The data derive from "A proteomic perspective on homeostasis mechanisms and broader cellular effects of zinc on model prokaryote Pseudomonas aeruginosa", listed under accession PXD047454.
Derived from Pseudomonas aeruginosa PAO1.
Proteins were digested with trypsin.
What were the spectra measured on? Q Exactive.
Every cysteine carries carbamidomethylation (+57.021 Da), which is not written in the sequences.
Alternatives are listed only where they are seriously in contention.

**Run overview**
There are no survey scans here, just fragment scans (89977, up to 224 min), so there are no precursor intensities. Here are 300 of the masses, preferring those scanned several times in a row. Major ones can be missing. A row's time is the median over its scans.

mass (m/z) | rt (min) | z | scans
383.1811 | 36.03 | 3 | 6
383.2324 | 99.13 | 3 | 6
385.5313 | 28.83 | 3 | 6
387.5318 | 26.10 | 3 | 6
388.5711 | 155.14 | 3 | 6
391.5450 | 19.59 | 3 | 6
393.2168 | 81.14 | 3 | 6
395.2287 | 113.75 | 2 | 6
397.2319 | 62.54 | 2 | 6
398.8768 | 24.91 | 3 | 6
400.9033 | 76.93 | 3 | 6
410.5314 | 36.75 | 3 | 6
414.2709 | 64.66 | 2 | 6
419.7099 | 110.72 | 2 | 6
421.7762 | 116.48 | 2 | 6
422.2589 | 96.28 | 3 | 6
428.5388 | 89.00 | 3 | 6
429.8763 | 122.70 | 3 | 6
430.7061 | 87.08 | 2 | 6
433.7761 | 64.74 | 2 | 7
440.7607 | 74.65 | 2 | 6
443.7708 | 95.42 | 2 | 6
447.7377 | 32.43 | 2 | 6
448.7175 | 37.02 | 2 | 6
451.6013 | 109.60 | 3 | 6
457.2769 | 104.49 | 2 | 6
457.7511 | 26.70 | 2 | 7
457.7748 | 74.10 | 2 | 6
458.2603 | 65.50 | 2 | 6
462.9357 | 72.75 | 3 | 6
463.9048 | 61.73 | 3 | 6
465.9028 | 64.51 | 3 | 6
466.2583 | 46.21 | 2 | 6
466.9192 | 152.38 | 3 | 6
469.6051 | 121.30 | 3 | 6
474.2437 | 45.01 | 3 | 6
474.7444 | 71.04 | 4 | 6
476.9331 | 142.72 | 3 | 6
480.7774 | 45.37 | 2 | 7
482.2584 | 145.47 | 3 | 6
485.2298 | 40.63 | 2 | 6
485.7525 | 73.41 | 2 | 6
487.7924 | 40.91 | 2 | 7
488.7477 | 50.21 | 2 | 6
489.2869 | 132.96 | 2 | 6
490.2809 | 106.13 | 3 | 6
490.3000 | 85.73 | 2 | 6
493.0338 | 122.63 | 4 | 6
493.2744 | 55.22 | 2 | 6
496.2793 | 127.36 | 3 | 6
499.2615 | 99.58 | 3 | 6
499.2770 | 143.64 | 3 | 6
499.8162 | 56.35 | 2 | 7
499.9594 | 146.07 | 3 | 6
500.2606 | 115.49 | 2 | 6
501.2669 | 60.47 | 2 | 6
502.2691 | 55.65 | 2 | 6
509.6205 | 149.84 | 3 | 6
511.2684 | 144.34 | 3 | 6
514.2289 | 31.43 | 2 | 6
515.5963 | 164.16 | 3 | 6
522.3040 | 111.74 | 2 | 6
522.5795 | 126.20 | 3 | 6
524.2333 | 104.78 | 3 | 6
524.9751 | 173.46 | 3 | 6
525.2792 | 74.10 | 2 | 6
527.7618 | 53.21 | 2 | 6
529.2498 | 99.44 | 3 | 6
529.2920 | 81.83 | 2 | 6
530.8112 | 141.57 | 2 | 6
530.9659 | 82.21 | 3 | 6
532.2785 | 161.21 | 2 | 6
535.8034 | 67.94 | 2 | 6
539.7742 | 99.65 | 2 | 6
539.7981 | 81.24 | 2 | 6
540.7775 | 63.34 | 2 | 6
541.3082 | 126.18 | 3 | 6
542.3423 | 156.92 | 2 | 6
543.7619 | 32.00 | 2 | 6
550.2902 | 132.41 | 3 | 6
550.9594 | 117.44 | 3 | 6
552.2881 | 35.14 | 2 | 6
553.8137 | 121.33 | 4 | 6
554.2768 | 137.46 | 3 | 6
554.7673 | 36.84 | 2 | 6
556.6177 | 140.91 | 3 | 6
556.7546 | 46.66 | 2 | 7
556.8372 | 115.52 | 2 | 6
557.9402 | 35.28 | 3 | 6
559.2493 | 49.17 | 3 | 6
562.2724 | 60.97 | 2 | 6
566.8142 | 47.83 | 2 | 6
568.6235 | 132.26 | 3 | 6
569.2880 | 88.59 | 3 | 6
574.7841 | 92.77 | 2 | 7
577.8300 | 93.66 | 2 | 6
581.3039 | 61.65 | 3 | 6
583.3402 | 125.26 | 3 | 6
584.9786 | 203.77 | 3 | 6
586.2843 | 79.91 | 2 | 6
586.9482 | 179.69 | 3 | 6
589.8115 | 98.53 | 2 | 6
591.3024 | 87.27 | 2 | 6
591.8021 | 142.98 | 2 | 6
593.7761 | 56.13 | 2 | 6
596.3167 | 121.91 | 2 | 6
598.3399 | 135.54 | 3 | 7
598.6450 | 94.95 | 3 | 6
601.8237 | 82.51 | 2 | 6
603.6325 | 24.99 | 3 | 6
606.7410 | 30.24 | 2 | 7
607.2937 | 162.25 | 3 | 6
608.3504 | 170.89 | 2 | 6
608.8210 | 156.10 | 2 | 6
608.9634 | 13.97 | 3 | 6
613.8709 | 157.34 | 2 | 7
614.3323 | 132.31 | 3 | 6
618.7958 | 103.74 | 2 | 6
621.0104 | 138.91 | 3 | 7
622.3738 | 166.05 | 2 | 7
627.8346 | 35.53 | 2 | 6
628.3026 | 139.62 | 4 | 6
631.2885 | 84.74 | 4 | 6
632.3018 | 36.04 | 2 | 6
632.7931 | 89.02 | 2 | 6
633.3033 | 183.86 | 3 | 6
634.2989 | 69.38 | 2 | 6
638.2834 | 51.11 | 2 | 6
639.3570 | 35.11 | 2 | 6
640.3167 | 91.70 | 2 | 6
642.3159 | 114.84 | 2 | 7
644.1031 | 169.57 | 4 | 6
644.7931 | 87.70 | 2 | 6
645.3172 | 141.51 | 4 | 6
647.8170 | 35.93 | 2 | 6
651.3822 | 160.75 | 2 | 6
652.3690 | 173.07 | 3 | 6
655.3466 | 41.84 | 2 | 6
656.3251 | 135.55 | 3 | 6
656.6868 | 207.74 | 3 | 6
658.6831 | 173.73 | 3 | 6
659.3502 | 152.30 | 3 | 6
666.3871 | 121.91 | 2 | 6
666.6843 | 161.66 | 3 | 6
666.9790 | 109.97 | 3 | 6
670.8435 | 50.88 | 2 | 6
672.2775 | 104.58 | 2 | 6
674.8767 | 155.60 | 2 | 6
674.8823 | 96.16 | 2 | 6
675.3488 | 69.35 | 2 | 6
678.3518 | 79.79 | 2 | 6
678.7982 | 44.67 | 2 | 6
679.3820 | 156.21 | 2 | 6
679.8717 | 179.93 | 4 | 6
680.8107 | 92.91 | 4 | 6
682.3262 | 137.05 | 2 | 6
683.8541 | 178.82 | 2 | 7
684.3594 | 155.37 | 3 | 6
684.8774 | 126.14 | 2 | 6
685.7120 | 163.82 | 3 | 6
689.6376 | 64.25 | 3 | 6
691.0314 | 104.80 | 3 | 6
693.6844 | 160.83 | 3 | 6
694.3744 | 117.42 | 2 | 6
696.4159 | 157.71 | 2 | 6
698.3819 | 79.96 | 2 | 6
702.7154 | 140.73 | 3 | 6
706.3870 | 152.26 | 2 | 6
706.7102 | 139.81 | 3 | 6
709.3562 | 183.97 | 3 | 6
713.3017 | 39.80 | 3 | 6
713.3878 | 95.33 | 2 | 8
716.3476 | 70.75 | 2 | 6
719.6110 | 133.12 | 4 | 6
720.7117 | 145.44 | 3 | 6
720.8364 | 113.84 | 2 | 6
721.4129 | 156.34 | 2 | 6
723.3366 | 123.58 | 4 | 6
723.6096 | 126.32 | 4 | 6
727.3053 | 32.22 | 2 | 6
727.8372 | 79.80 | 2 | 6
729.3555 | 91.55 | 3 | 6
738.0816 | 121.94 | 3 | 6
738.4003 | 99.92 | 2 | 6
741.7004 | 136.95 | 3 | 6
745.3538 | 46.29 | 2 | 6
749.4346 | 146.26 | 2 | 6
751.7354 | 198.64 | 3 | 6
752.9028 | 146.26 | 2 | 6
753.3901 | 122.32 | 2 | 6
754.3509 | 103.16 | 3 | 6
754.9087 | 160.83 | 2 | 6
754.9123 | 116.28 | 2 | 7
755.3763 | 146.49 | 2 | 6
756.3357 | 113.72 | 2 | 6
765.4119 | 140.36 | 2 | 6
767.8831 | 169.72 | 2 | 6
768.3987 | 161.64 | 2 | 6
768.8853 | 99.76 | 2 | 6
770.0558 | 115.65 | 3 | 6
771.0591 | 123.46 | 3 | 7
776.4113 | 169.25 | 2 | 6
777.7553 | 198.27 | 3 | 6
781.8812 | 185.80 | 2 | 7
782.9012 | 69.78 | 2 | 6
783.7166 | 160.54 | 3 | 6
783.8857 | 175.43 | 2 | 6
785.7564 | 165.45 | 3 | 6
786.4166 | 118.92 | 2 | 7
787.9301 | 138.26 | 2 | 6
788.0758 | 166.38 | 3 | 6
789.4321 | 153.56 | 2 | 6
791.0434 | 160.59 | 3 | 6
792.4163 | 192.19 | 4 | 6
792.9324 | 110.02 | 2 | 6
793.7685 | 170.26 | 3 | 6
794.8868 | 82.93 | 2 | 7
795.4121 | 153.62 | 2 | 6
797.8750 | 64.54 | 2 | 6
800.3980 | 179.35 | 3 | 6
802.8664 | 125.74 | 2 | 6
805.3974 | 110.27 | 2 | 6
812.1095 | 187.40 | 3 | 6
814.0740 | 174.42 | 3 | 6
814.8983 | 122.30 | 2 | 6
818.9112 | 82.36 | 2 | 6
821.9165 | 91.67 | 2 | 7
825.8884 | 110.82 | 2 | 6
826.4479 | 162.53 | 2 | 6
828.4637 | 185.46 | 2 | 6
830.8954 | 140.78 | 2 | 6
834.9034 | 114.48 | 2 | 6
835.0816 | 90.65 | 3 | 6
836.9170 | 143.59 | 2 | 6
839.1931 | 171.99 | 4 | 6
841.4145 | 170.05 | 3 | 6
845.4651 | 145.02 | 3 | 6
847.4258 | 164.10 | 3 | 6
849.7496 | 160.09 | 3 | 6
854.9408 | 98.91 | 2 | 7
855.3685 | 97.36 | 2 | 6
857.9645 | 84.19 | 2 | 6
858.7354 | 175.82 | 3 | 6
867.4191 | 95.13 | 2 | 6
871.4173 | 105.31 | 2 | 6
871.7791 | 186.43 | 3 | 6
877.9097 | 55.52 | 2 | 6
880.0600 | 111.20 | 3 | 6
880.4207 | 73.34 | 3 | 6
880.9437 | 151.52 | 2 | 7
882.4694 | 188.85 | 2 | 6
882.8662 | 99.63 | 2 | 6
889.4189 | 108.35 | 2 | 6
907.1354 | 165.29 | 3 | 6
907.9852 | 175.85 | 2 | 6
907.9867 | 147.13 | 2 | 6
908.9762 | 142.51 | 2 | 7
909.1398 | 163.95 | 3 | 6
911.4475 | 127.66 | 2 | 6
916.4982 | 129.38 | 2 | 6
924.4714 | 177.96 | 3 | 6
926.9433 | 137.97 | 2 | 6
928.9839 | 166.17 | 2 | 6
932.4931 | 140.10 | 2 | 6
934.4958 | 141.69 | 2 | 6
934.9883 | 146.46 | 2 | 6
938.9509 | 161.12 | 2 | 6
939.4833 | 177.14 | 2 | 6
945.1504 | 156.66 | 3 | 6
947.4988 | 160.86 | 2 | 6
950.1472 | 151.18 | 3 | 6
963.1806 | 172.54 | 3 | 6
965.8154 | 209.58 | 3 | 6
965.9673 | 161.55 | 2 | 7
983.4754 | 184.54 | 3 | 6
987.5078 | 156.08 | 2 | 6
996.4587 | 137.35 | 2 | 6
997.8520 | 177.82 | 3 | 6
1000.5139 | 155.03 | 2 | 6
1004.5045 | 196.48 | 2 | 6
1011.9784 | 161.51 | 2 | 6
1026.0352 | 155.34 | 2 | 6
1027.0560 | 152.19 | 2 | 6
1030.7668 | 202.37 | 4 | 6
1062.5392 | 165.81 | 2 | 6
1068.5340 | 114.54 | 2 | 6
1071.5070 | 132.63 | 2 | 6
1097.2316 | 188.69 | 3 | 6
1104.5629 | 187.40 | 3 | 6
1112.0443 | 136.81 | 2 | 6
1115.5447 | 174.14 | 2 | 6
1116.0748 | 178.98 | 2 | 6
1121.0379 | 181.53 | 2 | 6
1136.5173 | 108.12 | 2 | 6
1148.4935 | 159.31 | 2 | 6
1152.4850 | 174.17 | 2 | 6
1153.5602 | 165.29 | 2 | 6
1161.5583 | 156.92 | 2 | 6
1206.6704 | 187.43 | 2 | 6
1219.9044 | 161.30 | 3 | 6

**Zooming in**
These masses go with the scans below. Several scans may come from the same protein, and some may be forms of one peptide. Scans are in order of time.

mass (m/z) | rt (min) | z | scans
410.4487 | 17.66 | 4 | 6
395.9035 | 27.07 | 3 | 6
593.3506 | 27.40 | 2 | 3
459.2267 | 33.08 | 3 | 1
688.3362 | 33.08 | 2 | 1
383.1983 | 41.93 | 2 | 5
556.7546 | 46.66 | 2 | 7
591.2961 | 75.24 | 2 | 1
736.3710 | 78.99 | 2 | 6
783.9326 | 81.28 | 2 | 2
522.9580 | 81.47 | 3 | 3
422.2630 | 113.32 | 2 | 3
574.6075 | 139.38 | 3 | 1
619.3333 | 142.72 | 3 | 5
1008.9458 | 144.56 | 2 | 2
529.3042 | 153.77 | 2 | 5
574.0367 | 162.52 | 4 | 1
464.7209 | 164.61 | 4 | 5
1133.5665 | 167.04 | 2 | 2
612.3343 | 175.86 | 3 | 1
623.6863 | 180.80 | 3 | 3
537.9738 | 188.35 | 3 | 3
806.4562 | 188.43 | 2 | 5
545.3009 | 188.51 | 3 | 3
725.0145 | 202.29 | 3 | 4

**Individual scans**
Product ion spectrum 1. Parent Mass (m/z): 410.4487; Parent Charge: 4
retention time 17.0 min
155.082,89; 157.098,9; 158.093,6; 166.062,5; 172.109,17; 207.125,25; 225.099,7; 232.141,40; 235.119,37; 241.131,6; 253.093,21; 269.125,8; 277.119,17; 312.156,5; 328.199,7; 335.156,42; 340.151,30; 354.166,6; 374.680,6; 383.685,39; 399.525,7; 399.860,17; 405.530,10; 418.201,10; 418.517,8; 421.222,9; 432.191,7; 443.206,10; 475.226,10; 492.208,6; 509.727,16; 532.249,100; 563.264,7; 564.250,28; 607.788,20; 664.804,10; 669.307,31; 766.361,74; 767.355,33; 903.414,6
Fragment matches: nothing assigned
Match: no reliable match

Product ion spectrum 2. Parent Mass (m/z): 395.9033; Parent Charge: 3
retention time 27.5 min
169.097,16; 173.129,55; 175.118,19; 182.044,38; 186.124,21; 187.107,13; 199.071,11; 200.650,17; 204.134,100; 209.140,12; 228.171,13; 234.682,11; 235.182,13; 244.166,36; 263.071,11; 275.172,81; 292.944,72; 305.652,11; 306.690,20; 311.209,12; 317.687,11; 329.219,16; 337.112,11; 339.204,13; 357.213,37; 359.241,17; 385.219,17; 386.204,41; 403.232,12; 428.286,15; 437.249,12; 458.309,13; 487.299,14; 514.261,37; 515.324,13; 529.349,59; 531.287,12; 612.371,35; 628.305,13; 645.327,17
Fragment matches: 204.134 is y2 +GK | 275.172 is y3 +A | 403.232 is y4 +Q | 531.287 is y5 +Q | 645.327 is y6 +N | 228.171 is b2 +VK | 329.219 is b3 +T | 428.286 is b4 +V | 186.124 is y2-H2O | 187.107 is y2-NH3 | 385.219 is y4-H2O | 386.204 is y4-NH3 | 514.261 is y5-NH3 | 628.305 is y6-NH3 | 311.209 is b3-H2O
Match: VKTVLNQQAGK (99%)

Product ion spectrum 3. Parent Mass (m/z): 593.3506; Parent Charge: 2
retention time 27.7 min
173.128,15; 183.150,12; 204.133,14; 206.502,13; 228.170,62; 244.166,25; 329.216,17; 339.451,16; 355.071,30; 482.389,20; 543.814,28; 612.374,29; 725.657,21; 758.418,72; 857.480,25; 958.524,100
Same neutral mass as scan 2, in a different charge state and at about the same time. Shared peaks include that scan's b2, b3 and y2.
Fragment matches: 204.133 is y2 +GK | 758.418 is y7 | 857.480 is y8 +V | 958.524 is y9 +T | 543.814 is y10++ +K | 228.170 is b2 +VK | 329.216 is b3 +T
Match: VKTVLNQQAGK (99%)

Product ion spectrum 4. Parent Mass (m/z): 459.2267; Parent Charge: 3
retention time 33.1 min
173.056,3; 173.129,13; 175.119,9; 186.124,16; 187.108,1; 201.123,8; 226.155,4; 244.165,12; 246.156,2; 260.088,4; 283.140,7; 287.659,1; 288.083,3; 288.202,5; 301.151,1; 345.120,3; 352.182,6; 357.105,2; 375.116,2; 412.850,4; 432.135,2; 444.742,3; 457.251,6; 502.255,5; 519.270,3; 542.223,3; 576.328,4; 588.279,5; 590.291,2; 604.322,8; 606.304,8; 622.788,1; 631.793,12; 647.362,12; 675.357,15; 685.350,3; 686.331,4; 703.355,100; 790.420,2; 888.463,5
Fragment matches: 175.119 is y1 +R | 246.156 is y2 +A | 519.270 is y4 +CI | 606.304 is y5 +S | 703.355 is y6 +P | 352.182 is y6++ | 888.463 is y8 +GK | 444.742 is y8++ | 502.255 is y9++ +D | 588.279 is y11++ +GD | 631.793 is y12++ +S | 201.123 is b2 +LS | 685.350 is y6-H2O | 686.331 is y6-NH3 | 622.788 is y12-H2O++ | 173.129 is a2 | 173.056 is internal-GD | 186.124 is internal-GK | 226.155 is internal-KP | 260.088 is internal-SGD | 288.083 is internal-GDD | 301.151 is internal-DGK | 345.120 is internal-PSC | 375.116 is internal-SGDD
Match: LSGDDGKPSCIAR (99%)

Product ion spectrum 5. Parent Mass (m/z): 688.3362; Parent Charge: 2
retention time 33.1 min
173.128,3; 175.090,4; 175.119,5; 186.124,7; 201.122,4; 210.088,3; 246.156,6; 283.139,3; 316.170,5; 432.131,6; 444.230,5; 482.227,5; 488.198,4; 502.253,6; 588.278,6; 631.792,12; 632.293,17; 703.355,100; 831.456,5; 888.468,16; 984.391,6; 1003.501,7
The same neutral mass as scan 4, at another charge and at about the same time. Recurring here: that scan's b2, y1, y2, y6, y8, y9++, y11++ and y12++.
Fragment matches: 175.119 is y1 +R | 246.156 is y2 +A | 703.355 is y6 | 831.456 is y7 +K | 888.468 is y8 +G | 1003.501 is y9 +D | 502.253 is y9++ | 588.278 is y11++ +GD | 631.792 is y12++ +S | 201.122 is b2 +LS | 488.198 is b5 +GDD | 173.128 is a2 | 186.124 is internal-GK | 632.293 is y12++ M+1
Match: LSGDDGKPSCIAR (99%)

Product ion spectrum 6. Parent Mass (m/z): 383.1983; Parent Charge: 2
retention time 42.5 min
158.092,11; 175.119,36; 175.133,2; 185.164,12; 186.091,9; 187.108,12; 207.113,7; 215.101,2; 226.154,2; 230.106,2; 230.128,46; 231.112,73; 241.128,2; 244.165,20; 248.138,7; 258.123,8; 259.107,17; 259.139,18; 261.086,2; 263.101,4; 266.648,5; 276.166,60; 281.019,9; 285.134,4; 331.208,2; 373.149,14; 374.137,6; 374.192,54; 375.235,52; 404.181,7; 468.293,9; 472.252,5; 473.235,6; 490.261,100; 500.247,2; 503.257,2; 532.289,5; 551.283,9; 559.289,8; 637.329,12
Fragment matches: 175.119 is y1 +R | 276.166 is y2 +T | 375.235 is y3 +V | 263.101 is b2 +FD | 158.092 is y1-NH3 | 259.139 is y2-NH3 | 373.149 is b4-H2O | 374.192 is precursor-H2O++
Match: FDAGVTR (30%)

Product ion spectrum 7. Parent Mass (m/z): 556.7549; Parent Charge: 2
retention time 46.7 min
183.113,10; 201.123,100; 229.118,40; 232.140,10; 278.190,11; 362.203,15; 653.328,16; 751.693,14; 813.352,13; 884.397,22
Fragment matches: 362.203 is y3 +SQK | 653.328 is y6 +GYA | 813.352 is y7 +C | 884.397 is y8 +A | 229.118 is b2 +DL | 201.123 is a2
Match: DLACGYASQK (90%)

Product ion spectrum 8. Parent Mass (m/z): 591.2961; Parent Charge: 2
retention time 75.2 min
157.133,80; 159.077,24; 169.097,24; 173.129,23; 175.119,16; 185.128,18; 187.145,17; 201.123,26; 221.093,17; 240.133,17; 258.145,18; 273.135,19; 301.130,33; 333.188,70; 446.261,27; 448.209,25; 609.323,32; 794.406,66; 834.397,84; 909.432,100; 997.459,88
Fragment matches: 446.261 is y4 | 609.323 is y5 +Y | 794.406 is y7 +GQ | 909.432 is y8 +D | 159.077 is b2 +AS | 258.145 is y2-H2O
Match: ASLDGQYGLEK as its M+1 isotope (90%); or AIYGSELDGTR (10%)
More than one peptide fits the precursor and some of the fragments.

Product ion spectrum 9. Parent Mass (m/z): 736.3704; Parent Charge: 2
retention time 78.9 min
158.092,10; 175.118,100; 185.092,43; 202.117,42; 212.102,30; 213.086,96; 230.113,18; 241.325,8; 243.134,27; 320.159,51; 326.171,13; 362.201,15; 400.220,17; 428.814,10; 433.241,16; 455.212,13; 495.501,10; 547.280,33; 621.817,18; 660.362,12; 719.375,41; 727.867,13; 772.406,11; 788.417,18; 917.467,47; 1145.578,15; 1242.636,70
Fragment matches: 362.201 is y3 +SQK | 433.241 is y4 +A | 547.280 is y5 +N | 660.362 is y6 +L | 788.417 is y7 +Q | 917.467 is y8 +E | 1145.578 is y10 +DL | 1242.636 is y11 +P | 621.817 is y11++ | 230.113 is b2 +QT | 212.102 is b2-H2O | 213.086 is b2-NH3 | 202.117 is a2 | 727.867 is precursor-NH3++ | 243.134 is internal-LE | 326.171 is internal-PDL | 455.212 is internal-PDLE
Match: QTPDLEQLNASQK (99%)

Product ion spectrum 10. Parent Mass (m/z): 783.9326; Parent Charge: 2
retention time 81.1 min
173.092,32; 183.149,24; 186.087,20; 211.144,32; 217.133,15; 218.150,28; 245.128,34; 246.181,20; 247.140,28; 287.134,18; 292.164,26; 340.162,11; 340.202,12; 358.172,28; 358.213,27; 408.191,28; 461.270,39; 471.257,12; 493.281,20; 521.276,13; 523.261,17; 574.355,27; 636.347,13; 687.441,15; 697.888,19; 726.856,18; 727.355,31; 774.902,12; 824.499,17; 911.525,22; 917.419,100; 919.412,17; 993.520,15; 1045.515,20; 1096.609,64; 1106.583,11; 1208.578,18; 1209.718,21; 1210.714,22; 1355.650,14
Fragment matches: 246.181 is y2 +VK | 461.270 is y4 +SQ | 574.355 is y5 +L | 687.441 is y6 +L | 824.499 is y7 +H | 911.525 is y8 +S | 1096.609 is y10 +GQ | 697.888 is y13++ +GQL | 173.092 is b2 +AT | 358.172 is b4 +GQ | 471.257 is b5 +L | 993.520 is b10 | 1106.583 is b11 +L | 340.162 is b4-H2O | 287.134 is internal-TGQ
Match: ATGQLGQSHLLSQVK (99%)
Probably co-isolated: LPFYKPEEGSAEAK, 2+, precursor 783.39. Ions: 211.144 is b2 | 218.150 is y2 | 358.213 is b3 | 521.276 is b4 | 917.419 is y9 | 1045.515 is y10 | 1208.578 is y11 | 1355.650 is y12

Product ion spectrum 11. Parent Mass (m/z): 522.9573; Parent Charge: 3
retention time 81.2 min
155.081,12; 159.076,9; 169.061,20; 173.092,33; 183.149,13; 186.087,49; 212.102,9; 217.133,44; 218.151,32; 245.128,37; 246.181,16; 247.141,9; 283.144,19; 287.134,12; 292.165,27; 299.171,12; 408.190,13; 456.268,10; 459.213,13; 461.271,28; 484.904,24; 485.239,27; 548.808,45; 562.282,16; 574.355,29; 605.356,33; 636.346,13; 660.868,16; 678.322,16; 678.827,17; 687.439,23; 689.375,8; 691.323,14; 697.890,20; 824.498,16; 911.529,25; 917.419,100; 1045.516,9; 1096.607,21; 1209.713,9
The same neutral mass as scan 10, at another charge and at about the same time. Shared peaks include scan 10's y2, y4, y5, y6, y7, y8, y10 and y13++.
Fragment matches: 246.181 is y2 +VK | 461.271 is y4 +SQ | 574.355 is y5 +L | 687.439 is y6 +L | 824.498 is y7 +H | 911.529 is y8 +S | 456.268 is y8++ | 1096.607 is y10 +GQ | 548.808 is y10++ | 605.356 is y11++ +L | 697.890 is y13++ +GQ | 173.092 is b2 +AT | 660.868 is y12-NH3++ | 689.375 is y13-NH3++ | 155.081 is b2-H2O | 212.102 is b3-H2O | 287.134 is internal-TGQ | 299.171 is internal-GQL
Match: ATGQLGQSHLLSQVK (99%)
Probably co-isolated: LPFYKPEEGSAEAK, 3+, precursor 522.60. Ions: 218.151 is y2 | 562.282 is y6 | 691.323 is y7 | 917.419 is y9 | 1045.516 is y10

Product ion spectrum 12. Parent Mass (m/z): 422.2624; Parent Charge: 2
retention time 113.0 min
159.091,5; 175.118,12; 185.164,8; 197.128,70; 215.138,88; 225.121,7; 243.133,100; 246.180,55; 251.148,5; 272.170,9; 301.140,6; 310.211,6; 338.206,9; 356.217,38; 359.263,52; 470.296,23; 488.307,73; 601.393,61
Fragment matches: 246.180 is y2 +VK | 359.263 is y3 +L | 488.307 is y4 +E | 601.393 is y5 +L | 243.133 is b2 +EL | 356.217 is b3 +L | 470.296 is y4-H2O | 225.121 is b2-H2O | 338.206 is b3-H2O | 215.138 is a2
Match: ELLELVK (99%)

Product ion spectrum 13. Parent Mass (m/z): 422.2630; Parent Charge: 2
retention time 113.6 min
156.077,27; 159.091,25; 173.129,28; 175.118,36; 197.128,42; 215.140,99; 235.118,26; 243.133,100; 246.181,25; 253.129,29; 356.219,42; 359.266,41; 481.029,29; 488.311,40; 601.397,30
Same precursor as scan 12. Shared peaks include scan 12's b2, b3, y2, y3, y4 and y5.
Fragment matches: 246.181 is y2 +VK | 359.266 is y3 +L | 488.311 is y4 +E | 601.397 is y5 +L | 243.133 is b2 +EL | 356.219 is b3 +L | 215.140 is a2
Match: ELLELVK (98%)

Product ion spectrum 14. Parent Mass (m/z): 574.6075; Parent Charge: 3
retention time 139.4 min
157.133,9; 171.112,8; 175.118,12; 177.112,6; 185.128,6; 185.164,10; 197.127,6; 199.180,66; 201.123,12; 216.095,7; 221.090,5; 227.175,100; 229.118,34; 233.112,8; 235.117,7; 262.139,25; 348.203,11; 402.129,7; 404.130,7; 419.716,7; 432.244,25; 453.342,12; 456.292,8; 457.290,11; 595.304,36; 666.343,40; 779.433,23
Fragment matches: nothing assigned
Match: unassigned

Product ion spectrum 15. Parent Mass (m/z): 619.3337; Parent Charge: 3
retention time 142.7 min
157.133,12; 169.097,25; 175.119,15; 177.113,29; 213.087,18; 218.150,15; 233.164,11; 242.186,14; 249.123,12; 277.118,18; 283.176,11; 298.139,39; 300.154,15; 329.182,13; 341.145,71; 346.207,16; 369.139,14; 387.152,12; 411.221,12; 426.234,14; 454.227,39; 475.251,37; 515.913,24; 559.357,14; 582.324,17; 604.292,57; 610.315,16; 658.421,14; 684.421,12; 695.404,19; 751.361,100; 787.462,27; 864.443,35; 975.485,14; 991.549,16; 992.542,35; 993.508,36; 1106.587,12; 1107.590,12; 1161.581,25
Fragment matches: nothing assigned
Match: not identified

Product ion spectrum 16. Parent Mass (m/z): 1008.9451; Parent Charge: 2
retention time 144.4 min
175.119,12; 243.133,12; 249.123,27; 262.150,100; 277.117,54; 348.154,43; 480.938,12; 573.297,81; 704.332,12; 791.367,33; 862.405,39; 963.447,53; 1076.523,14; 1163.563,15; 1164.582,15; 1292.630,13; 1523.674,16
Fragment matches: 175.119 is y1 +R | 262.150 is y2 +S | 573.297 is y5 +PVD | 704.332 is y6 +M | 791.367 is y7 +S | 862.405 is y8 +A | 963.447 is y9 +T | 1076.523 is y10 +L | 1163.563 is y11 +S | 1292.630 is y12 +E | 277.117 is b2 +FE | 348.154 is b3 +A | 249.123 is a2
Match: FEAFDDESLTASMPVDSR (99%)

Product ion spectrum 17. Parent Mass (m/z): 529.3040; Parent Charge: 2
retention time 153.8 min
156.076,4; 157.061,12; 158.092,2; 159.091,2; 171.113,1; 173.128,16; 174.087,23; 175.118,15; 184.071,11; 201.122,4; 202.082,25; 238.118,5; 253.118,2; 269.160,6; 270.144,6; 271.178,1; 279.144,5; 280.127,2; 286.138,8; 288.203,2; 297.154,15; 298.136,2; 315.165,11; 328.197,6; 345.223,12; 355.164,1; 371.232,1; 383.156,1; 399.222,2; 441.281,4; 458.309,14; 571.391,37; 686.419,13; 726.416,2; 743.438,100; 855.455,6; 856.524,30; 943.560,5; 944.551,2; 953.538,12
Fragment matches: 175.118 is y1 +R | 288.203 is y2 +I | 345.223 is y3 +G | 458.309 is y4 +L | 571.391 is y5 +L | 686.419 is y6 +D | 743.438 is y7 +G | 856.524 is y8 +I | 943.560 is y9 +S | 202.082 is b2 +NS | 315.165 is b3 +I | 158.092 is y1-NH3 | 271.178 is y2-NH3 | 328.197 is y3-NH3 | 441.281 is y4-NH3 | 726.416 is y7-NH3 | 184.071 is b2-H2O | 297.154 is b3-H2O | 298.136 is b3-NH3 | 355.164 is b4-NH3 | 174.087 is a2 | 171.113 is internal-IG | 173.128 is internal-SI-CO | 201.122 is internal-SI | 286.138 is internal-IGD | 399.222 is internal-IGDL
Match: NSIGDLLGIR (99%)

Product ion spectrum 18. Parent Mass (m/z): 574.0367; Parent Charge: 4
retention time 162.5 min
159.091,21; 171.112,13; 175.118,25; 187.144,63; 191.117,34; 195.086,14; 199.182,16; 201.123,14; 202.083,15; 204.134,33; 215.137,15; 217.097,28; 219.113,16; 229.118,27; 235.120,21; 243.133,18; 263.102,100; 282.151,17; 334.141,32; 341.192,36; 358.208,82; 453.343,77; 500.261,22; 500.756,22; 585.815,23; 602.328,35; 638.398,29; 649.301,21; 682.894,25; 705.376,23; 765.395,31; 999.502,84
Fragment matches: nothing assigned
Match: no confident match

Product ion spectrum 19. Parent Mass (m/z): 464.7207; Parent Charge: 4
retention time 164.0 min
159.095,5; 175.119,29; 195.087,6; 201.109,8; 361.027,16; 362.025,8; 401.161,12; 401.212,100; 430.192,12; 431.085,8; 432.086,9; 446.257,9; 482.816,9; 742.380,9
Fragment matches: nothing assigned
Match: not identified

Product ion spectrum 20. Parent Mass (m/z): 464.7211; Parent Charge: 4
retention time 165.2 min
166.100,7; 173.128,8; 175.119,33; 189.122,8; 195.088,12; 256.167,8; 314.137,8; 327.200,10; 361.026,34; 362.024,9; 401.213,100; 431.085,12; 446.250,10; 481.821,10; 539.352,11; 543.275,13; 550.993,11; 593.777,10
Fragment matches: nothing assigned
Match: unknown

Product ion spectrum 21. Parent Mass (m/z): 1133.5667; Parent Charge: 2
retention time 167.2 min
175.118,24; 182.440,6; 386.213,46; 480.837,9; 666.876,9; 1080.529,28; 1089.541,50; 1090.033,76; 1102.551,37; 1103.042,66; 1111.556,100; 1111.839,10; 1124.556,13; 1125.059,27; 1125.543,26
Fragment matches: nothing assigned
Match: no confident match

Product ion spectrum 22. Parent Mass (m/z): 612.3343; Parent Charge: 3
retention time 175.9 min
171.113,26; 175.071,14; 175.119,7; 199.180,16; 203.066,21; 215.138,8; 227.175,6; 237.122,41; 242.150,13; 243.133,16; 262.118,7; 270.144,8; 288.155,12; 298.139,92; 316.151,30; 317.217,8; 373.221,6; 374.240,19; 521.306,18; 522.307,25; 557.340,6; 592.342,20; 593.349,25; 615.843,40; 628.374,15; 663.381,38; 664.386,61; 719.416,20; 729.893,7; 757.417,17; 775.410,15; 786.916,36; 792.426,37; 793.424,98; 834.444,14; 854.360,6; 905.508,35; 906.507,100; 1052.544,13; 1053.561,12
Fragment matches: nothing assigned
Match: unknown
Part of the spectrum fits: DSILEAAFGGIK, 2+, precursor 610.83. Ions: 203.066 is b2 | 316.151 is b3 | 317.217 is y3 | 374.240 is y4 | 521.306 is y5 | 592.342 is y6 | 663.381 is y7 | 792.426 is y8 | 905.508 is y9

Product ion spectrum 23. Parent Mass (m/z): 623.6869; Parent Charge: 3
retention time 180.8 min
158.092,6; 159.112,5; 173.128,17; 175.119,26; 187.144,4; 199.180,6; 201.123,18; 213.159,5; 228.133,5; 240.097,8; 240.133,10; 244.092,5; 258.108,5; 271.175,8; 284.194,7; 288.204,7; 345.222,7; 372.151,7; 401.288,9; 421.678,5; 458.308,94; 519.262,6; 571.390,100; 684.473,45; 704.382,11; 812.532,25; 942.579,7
Fragment matches: 175.119 is y1 +R | 288.204 is y2 +L | 401.288 is y3 +L | 458.308 is y4 +G | 571.390 is y5 +L | 684.473 is y6 +L | 812.532 is y7 +Q | 158.092 is y1-NH3 | 271.175 is y2-NH3 | 240.133 is b2-H2O | 228.133 is internal-LN | 240.097 is internal-EQ-H2O | 244.092 is internal-NE | 258.108 is internal-EQ | 284.194 is internal-LLG | 372.151 is internal-NEQ
Match: EKSVEQLNEQLLGLLR (90%)

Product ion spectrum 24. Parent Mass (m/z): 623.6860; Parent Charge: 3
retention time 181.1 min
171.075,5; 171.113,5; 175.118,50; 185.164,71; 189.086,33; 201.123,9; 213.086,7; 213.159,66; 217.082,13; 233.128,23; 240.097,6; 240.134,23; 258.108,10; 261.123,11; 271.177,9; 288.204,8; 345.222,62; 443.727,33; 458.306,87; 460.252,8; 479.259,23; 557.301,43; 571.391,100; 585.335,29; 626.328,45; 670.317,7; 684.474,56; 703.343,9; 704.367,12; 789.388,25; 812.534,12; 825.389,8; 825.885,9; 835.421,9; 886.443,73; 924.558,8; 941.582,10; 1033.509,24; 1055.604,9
The same precursor as scan 23 and at about the same time. Shared peaks include scan 23's y1, y2, y4, y5, y6 and y7.
Fragment matches: 175.118 is y1 +R | 288.204 is y2 +L | 458.306 is y4 +GL | 571.391 is y5 +L | 684.474 is y6 +L | 812.534 is y7 +Q | 941.582 is y8 +E | 1055.604 is y9 +N | 271.177 is y2-NH3 | 924.558 is y8-NH3 | 240.134 is b2-H2O
Match: EKSVEQLNEQLLGLLR (99%)

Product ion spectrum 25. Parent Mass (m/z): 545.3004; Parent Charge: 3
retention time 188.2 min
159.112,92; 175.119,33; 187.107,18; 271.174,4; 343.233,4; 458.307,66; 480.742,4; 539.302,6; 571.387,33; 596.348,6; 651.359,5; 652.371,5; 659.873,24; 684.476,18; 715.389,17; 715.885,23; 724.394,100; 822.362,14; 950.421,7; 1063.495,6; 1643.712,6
Against scan 24, the neutral mass is about 235.16 Da lighter. Recurring here: scan 24's y1, y4, y5 and y6.
Fragment matches: 175.119 is y1 +R | 458.307 is y4 +GLL | 571.387 is y5 +L | 684.476 is y6 +L | 539.302 is y9++ +NE[Cation:Na]Q | 659.873 is y11++ +QL | 724.394 is y12++ +E | 187.107 is b2 +SV | 822.362 is b7 | 950.421 is b8 +Q | 1063.495 is b9 +L | 271.174 is y2-NH3 | 651.359 is y11-NH3++ | 715.389 is y12-H2O++ | 715.885 is y12-NH3++ | 159.112 is a2
Match: SVEQLNEQLLGLLR plus a sodium ion in place of a proton (+21.982 Da), site not determined (90%)

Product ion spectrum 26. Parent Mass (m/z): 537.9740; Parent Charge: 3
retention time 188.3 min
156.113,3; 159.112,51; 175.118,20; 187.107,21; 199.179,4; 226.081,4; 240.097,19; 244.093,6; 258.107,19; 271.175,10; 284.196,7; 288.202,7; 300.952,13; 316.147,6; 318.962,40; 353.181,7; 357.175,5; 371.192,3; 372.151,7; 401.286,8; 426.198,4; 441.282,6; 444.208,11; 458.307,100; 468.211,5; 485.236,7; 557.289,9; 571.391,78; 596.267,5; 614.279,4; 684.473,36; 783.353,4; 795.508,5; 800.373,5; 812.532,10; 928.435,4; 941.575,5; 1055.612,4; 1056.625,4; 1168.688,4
Relative to scan 25, this peptide measures about 21.98 Da lighter. Shared peaks include scan 25's b2, y1, y4, y5 and y6. Shifted by that mass: scan 25's b7 to 800.373, b8 to 928.435.
Fragment matches: 175.118 is y1 +R | 288.202 is y2 +L | 401.286 is y3 +L | 458.307 is y4 +G | 571.391 is y5 +L | 684.473 is y6 +L | 812.532 is y7 +Q | 941.575 is y8 +E | 1055.612 is y9 +N | 187.107 is b2 +SV | 316.147 is b3 +E | 444.208 is b4 +Q | 557.289 is b5 +L | 800.373 is b7 +NE | 928.435 is b8 +Q | 271.175 is y2-NH3 | 441.282 is y4-NH3 | 795.508 is y7-NH3 | 426.198 is b4-H2O | 783.353 is b7-NH3 | 159.112 is a2 | 226.081 is internal-NE-H2O | 240.097 is internal-EQ-H2O | 244.093 is internal-NE | 258.107 is internal-EQ | 284.196 is internal-LLG | 353.181 is internal-EQL-H2O | 357.175 is internal-VEQ | 371.192 is internal-EQL | 372.151 is internal-NEQ | 485.236 is internal-EQLN | 1056.625 is y9 M+1
Match: SVEQLNEQLLGLLR (99%)

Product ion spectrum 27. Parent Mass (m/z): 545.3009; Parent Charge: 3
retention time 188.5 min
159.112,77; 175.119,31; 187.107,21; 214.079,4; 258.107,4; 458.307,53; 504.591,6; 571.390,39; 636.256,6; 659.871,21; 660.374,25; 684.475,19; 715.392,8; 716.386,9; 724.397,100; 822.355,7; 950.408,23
Same precursor as scan 25 and at about the same time. The peaks in common include scan 25's b7, b8, y1, y4, y5, y6, y11++ and y12++.
Fragment matches: 175.119 is y1 +R | 458.307 is y4 +GLL | 571.390 is y5 +L | 684.475 is y6 +L | 659.871 is y11++ | 724.397 is y12++ +E | 187.107 is b2 +SV | 822.355 is b7 | 950.408 is b8 +Q | 715.392 is y12-H2O++ | 159.112 is a2 | 258.107 is internal-EQ | 660.374 is y11++ M+1
Match: SVEQLNEQLLGLLR plus a sodium ion in place of a proton (+21.982 Da), site not determined (90%)

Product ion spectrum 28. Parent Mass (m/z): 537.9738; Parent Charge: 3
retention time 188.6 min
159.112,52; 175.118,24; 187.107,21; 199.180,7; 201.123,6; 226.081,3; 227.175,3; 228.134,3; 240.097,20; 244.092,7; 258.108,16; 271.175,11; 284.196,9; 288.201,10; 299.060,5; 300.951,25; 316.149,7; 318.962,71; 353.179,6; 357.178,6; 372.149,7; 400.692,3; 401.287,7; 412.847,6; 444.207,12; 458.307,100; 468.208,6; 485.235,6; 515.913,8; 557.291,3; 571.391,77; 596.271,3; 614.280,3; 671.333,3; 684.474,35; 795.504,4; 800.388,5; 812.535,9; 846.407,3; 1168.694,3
The same precursor as scan 26 and at about the same time. Shared peaks include scan 26's b5, y1, y2, y3, y4, y5, y6 and y7.
Fragment matches: 175.118 is y1 +R | 288.201 is y2 +L | 401.287 is y3 +L | 458.307 is y4 +G | 571.391 is y5 +L | 684.474 is y6 +L | 812.535 is y7 +Q | 1168.694 is y10 +LNE | 187.107 is b2 +SV | 316.149 is b3 +E | 444.207 is b4 +Q | 557.291 is b5 +L | 671.333 is b6 +N | 271.175 is y2-NH3 | 795.504 is y7-NH3 | 159.112 is a2 | 199.180 is internal-LL-CO | 226.081 is internal-NE-H2O | 227.175 is internal-LL | 228.134 is internal-LN | 240.097 is internal-EQ-H2O | 244.092 is internal-NE | 258.108 is internal-EQ | 284.196 is internal-LLG | 357.178 is internal-VEQ | 372.149 is internal-NEQ | 485.235 is internal-EQLN
Match: SVEQLNEQLLGLLR (99%)

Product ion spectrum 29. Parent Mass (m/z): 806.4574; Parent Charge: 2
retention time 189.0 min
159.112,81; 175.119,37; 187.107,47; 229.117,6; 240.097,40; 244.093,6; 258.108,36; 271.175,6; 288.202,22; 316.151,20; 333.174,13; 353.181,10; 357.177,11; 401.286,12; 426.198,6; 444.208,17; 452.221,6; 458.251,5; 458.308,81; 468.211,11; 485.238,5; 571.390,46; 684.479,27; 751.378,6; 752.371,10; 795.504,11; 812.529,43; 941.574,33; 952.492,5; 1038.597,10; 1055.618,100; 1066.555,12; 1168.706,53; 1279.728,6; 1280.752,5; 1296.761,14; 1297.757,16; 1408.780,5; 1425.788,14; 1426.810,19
Same neutral mass as scan 26, at another charge. The peaks in common include scan 26's y2, y3, y4, y5, y6, y7, y8 and y9.
Fragment matches: 175.119 is y1 +R | 288.202 is y2 +L | 401.286 is y3 +L | 458.308 is y4 +G | 571.390 is y5 +L | 684.479 is y6 +L | 812.529 is y7 +Q | 941.574 is y8 +E | 1055.618 is y9 +N | 1168.706 is y10 +L | 1296.761 is y11 +Q | 187.107 is b2 +SV | 316.151 is b3 +E | 444.208 is b4 +Q | 271.175 is y2-NH3 | 795.504 is y7-NH3 | 1038.597 is y9-NH3 | 1279.728 is y11-NH3 | 1408.780 is y12-NH3 | 426.198 is b4-H2O | 159.112 is a2 | 229.117 is internal-VE | 240.097 is internal-EQ-H2O | 244.093 is internal-NE | 258.108 is internal-EQ | 357.177 is internal-VEQ | 485.238 is internal-EQLN | 1297.757 is y11 M+1
Match: SVEQLNEQLLGLLR (99%)

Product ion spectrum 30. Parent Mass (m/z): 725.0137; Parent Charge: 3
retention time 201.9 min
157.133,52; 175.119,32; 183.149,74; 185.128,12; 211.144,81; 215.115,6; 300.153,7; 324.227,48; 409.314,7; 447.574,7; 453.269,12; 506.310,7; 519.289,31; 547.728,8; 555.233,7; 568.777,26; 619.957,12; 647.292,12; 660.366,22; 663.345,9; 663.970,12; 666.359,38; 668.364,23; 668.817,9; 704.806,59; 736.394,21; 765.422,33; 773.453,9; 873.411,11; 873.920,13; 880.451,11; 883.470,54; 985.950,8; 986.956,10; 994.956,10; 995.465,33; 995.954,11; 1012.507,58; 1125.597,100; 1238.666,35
Fragment matches: nothing assigned
Match: unassigned
Part of the spectrum fits: LPILEFTELFAR, 2+, precursor 724.91. Ions: 175.119 is y1 | 211.144 is b2 | 324.227 is b3 | 506.310 is y4 | 736.394 is y6 | 883.470 is y7 | 1012.507 is y8 | 1125.597 is y9

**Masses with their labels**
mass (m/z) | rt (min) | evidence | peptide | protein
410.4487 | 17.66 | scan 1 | not assigned | -
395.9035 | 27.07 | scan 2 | VKTVLNQQAGK | rpmC
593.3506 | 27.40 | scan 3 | VKTVLNQQAGK | rpmC
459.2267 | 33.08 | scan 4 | LSGDDGKPSCIAR | PA1618
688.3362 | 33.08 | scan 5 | LSGDDGKPSCIAR | PA1618
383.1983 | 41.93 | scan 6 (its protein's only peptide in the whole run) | FDAGVTR (only a guess) | Periplasmic protein (Q9I175), if the peptide is right (rests on one peptide)
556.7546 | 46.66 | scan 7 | DLACGYASQK | Probable ATP-binding component of ABC transporter (Q9HY73)
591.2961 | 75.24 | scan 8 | ASLDGQYGLEK as its M+1 isotope | oprF
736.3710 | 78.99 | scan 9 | QTPDLEQLNASQK | PA1618
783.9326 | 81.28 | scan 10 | ATGQLGQSHLLSQVK | rpmC
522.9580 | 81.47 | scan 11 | ATGQLGQSHLLSQVK | rpmC
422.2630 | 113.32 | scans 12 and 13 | ELLELVK | Probable ATP-binding component of ABC transporter (Q9HY73)
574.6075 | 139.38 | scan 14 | not assigned | -
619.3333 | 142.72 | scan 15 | not assigned | -
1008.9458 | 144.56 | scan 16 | FEAFDDESLTASMPVDSR | PA1618
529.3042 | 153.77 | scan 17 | NSIGDLLGIR | PA1618
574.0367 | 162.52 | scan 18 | not assigned | -
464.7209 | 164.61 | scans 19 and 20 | not assigned | -
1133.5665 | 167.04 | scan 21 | not assigned | -
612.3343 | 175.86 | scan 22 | not assigned | -
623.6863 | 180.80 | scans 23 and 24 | EKSVEQLNEQLLGLLR | rpmC
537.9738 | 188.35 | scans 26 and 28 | SVEQLNEQLLGLLR | rpmC
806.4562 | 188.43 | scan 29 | SVEQLNEQLLGLLR | rpmC
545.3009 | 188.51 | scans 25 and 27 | SVEQLNEQLLGLLR plus a sodium ion in place of a proton (+21.982 Da), site not determined | rpmC
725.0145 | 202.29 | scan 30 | not assigned | -

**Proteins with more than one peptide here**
- Scans 2, 3, 10, 11, 23, 24, 25, 26, 27, 28 and 29: 4 peptides of Large ribosomal subunit protein uL29 (rpmC, Q9HWE3). These scans cover residues 8-23, 33-47 and 53-63 of its 63 residues.
- Scans 4, 5, 9, 16 and 17: 4 peptides of Putative esterase PA1618 (PA1618, Q9I3A4). These scans cover residues 6-46 and 120-132 of its 145 residues.
- Scans 7, 12 and 13: 2 peptides of Probable ATP-binding component of ABC transporter (PA3538, Q9HY73). These scans cover residues 11-20 and 119-125 of its 360 residues.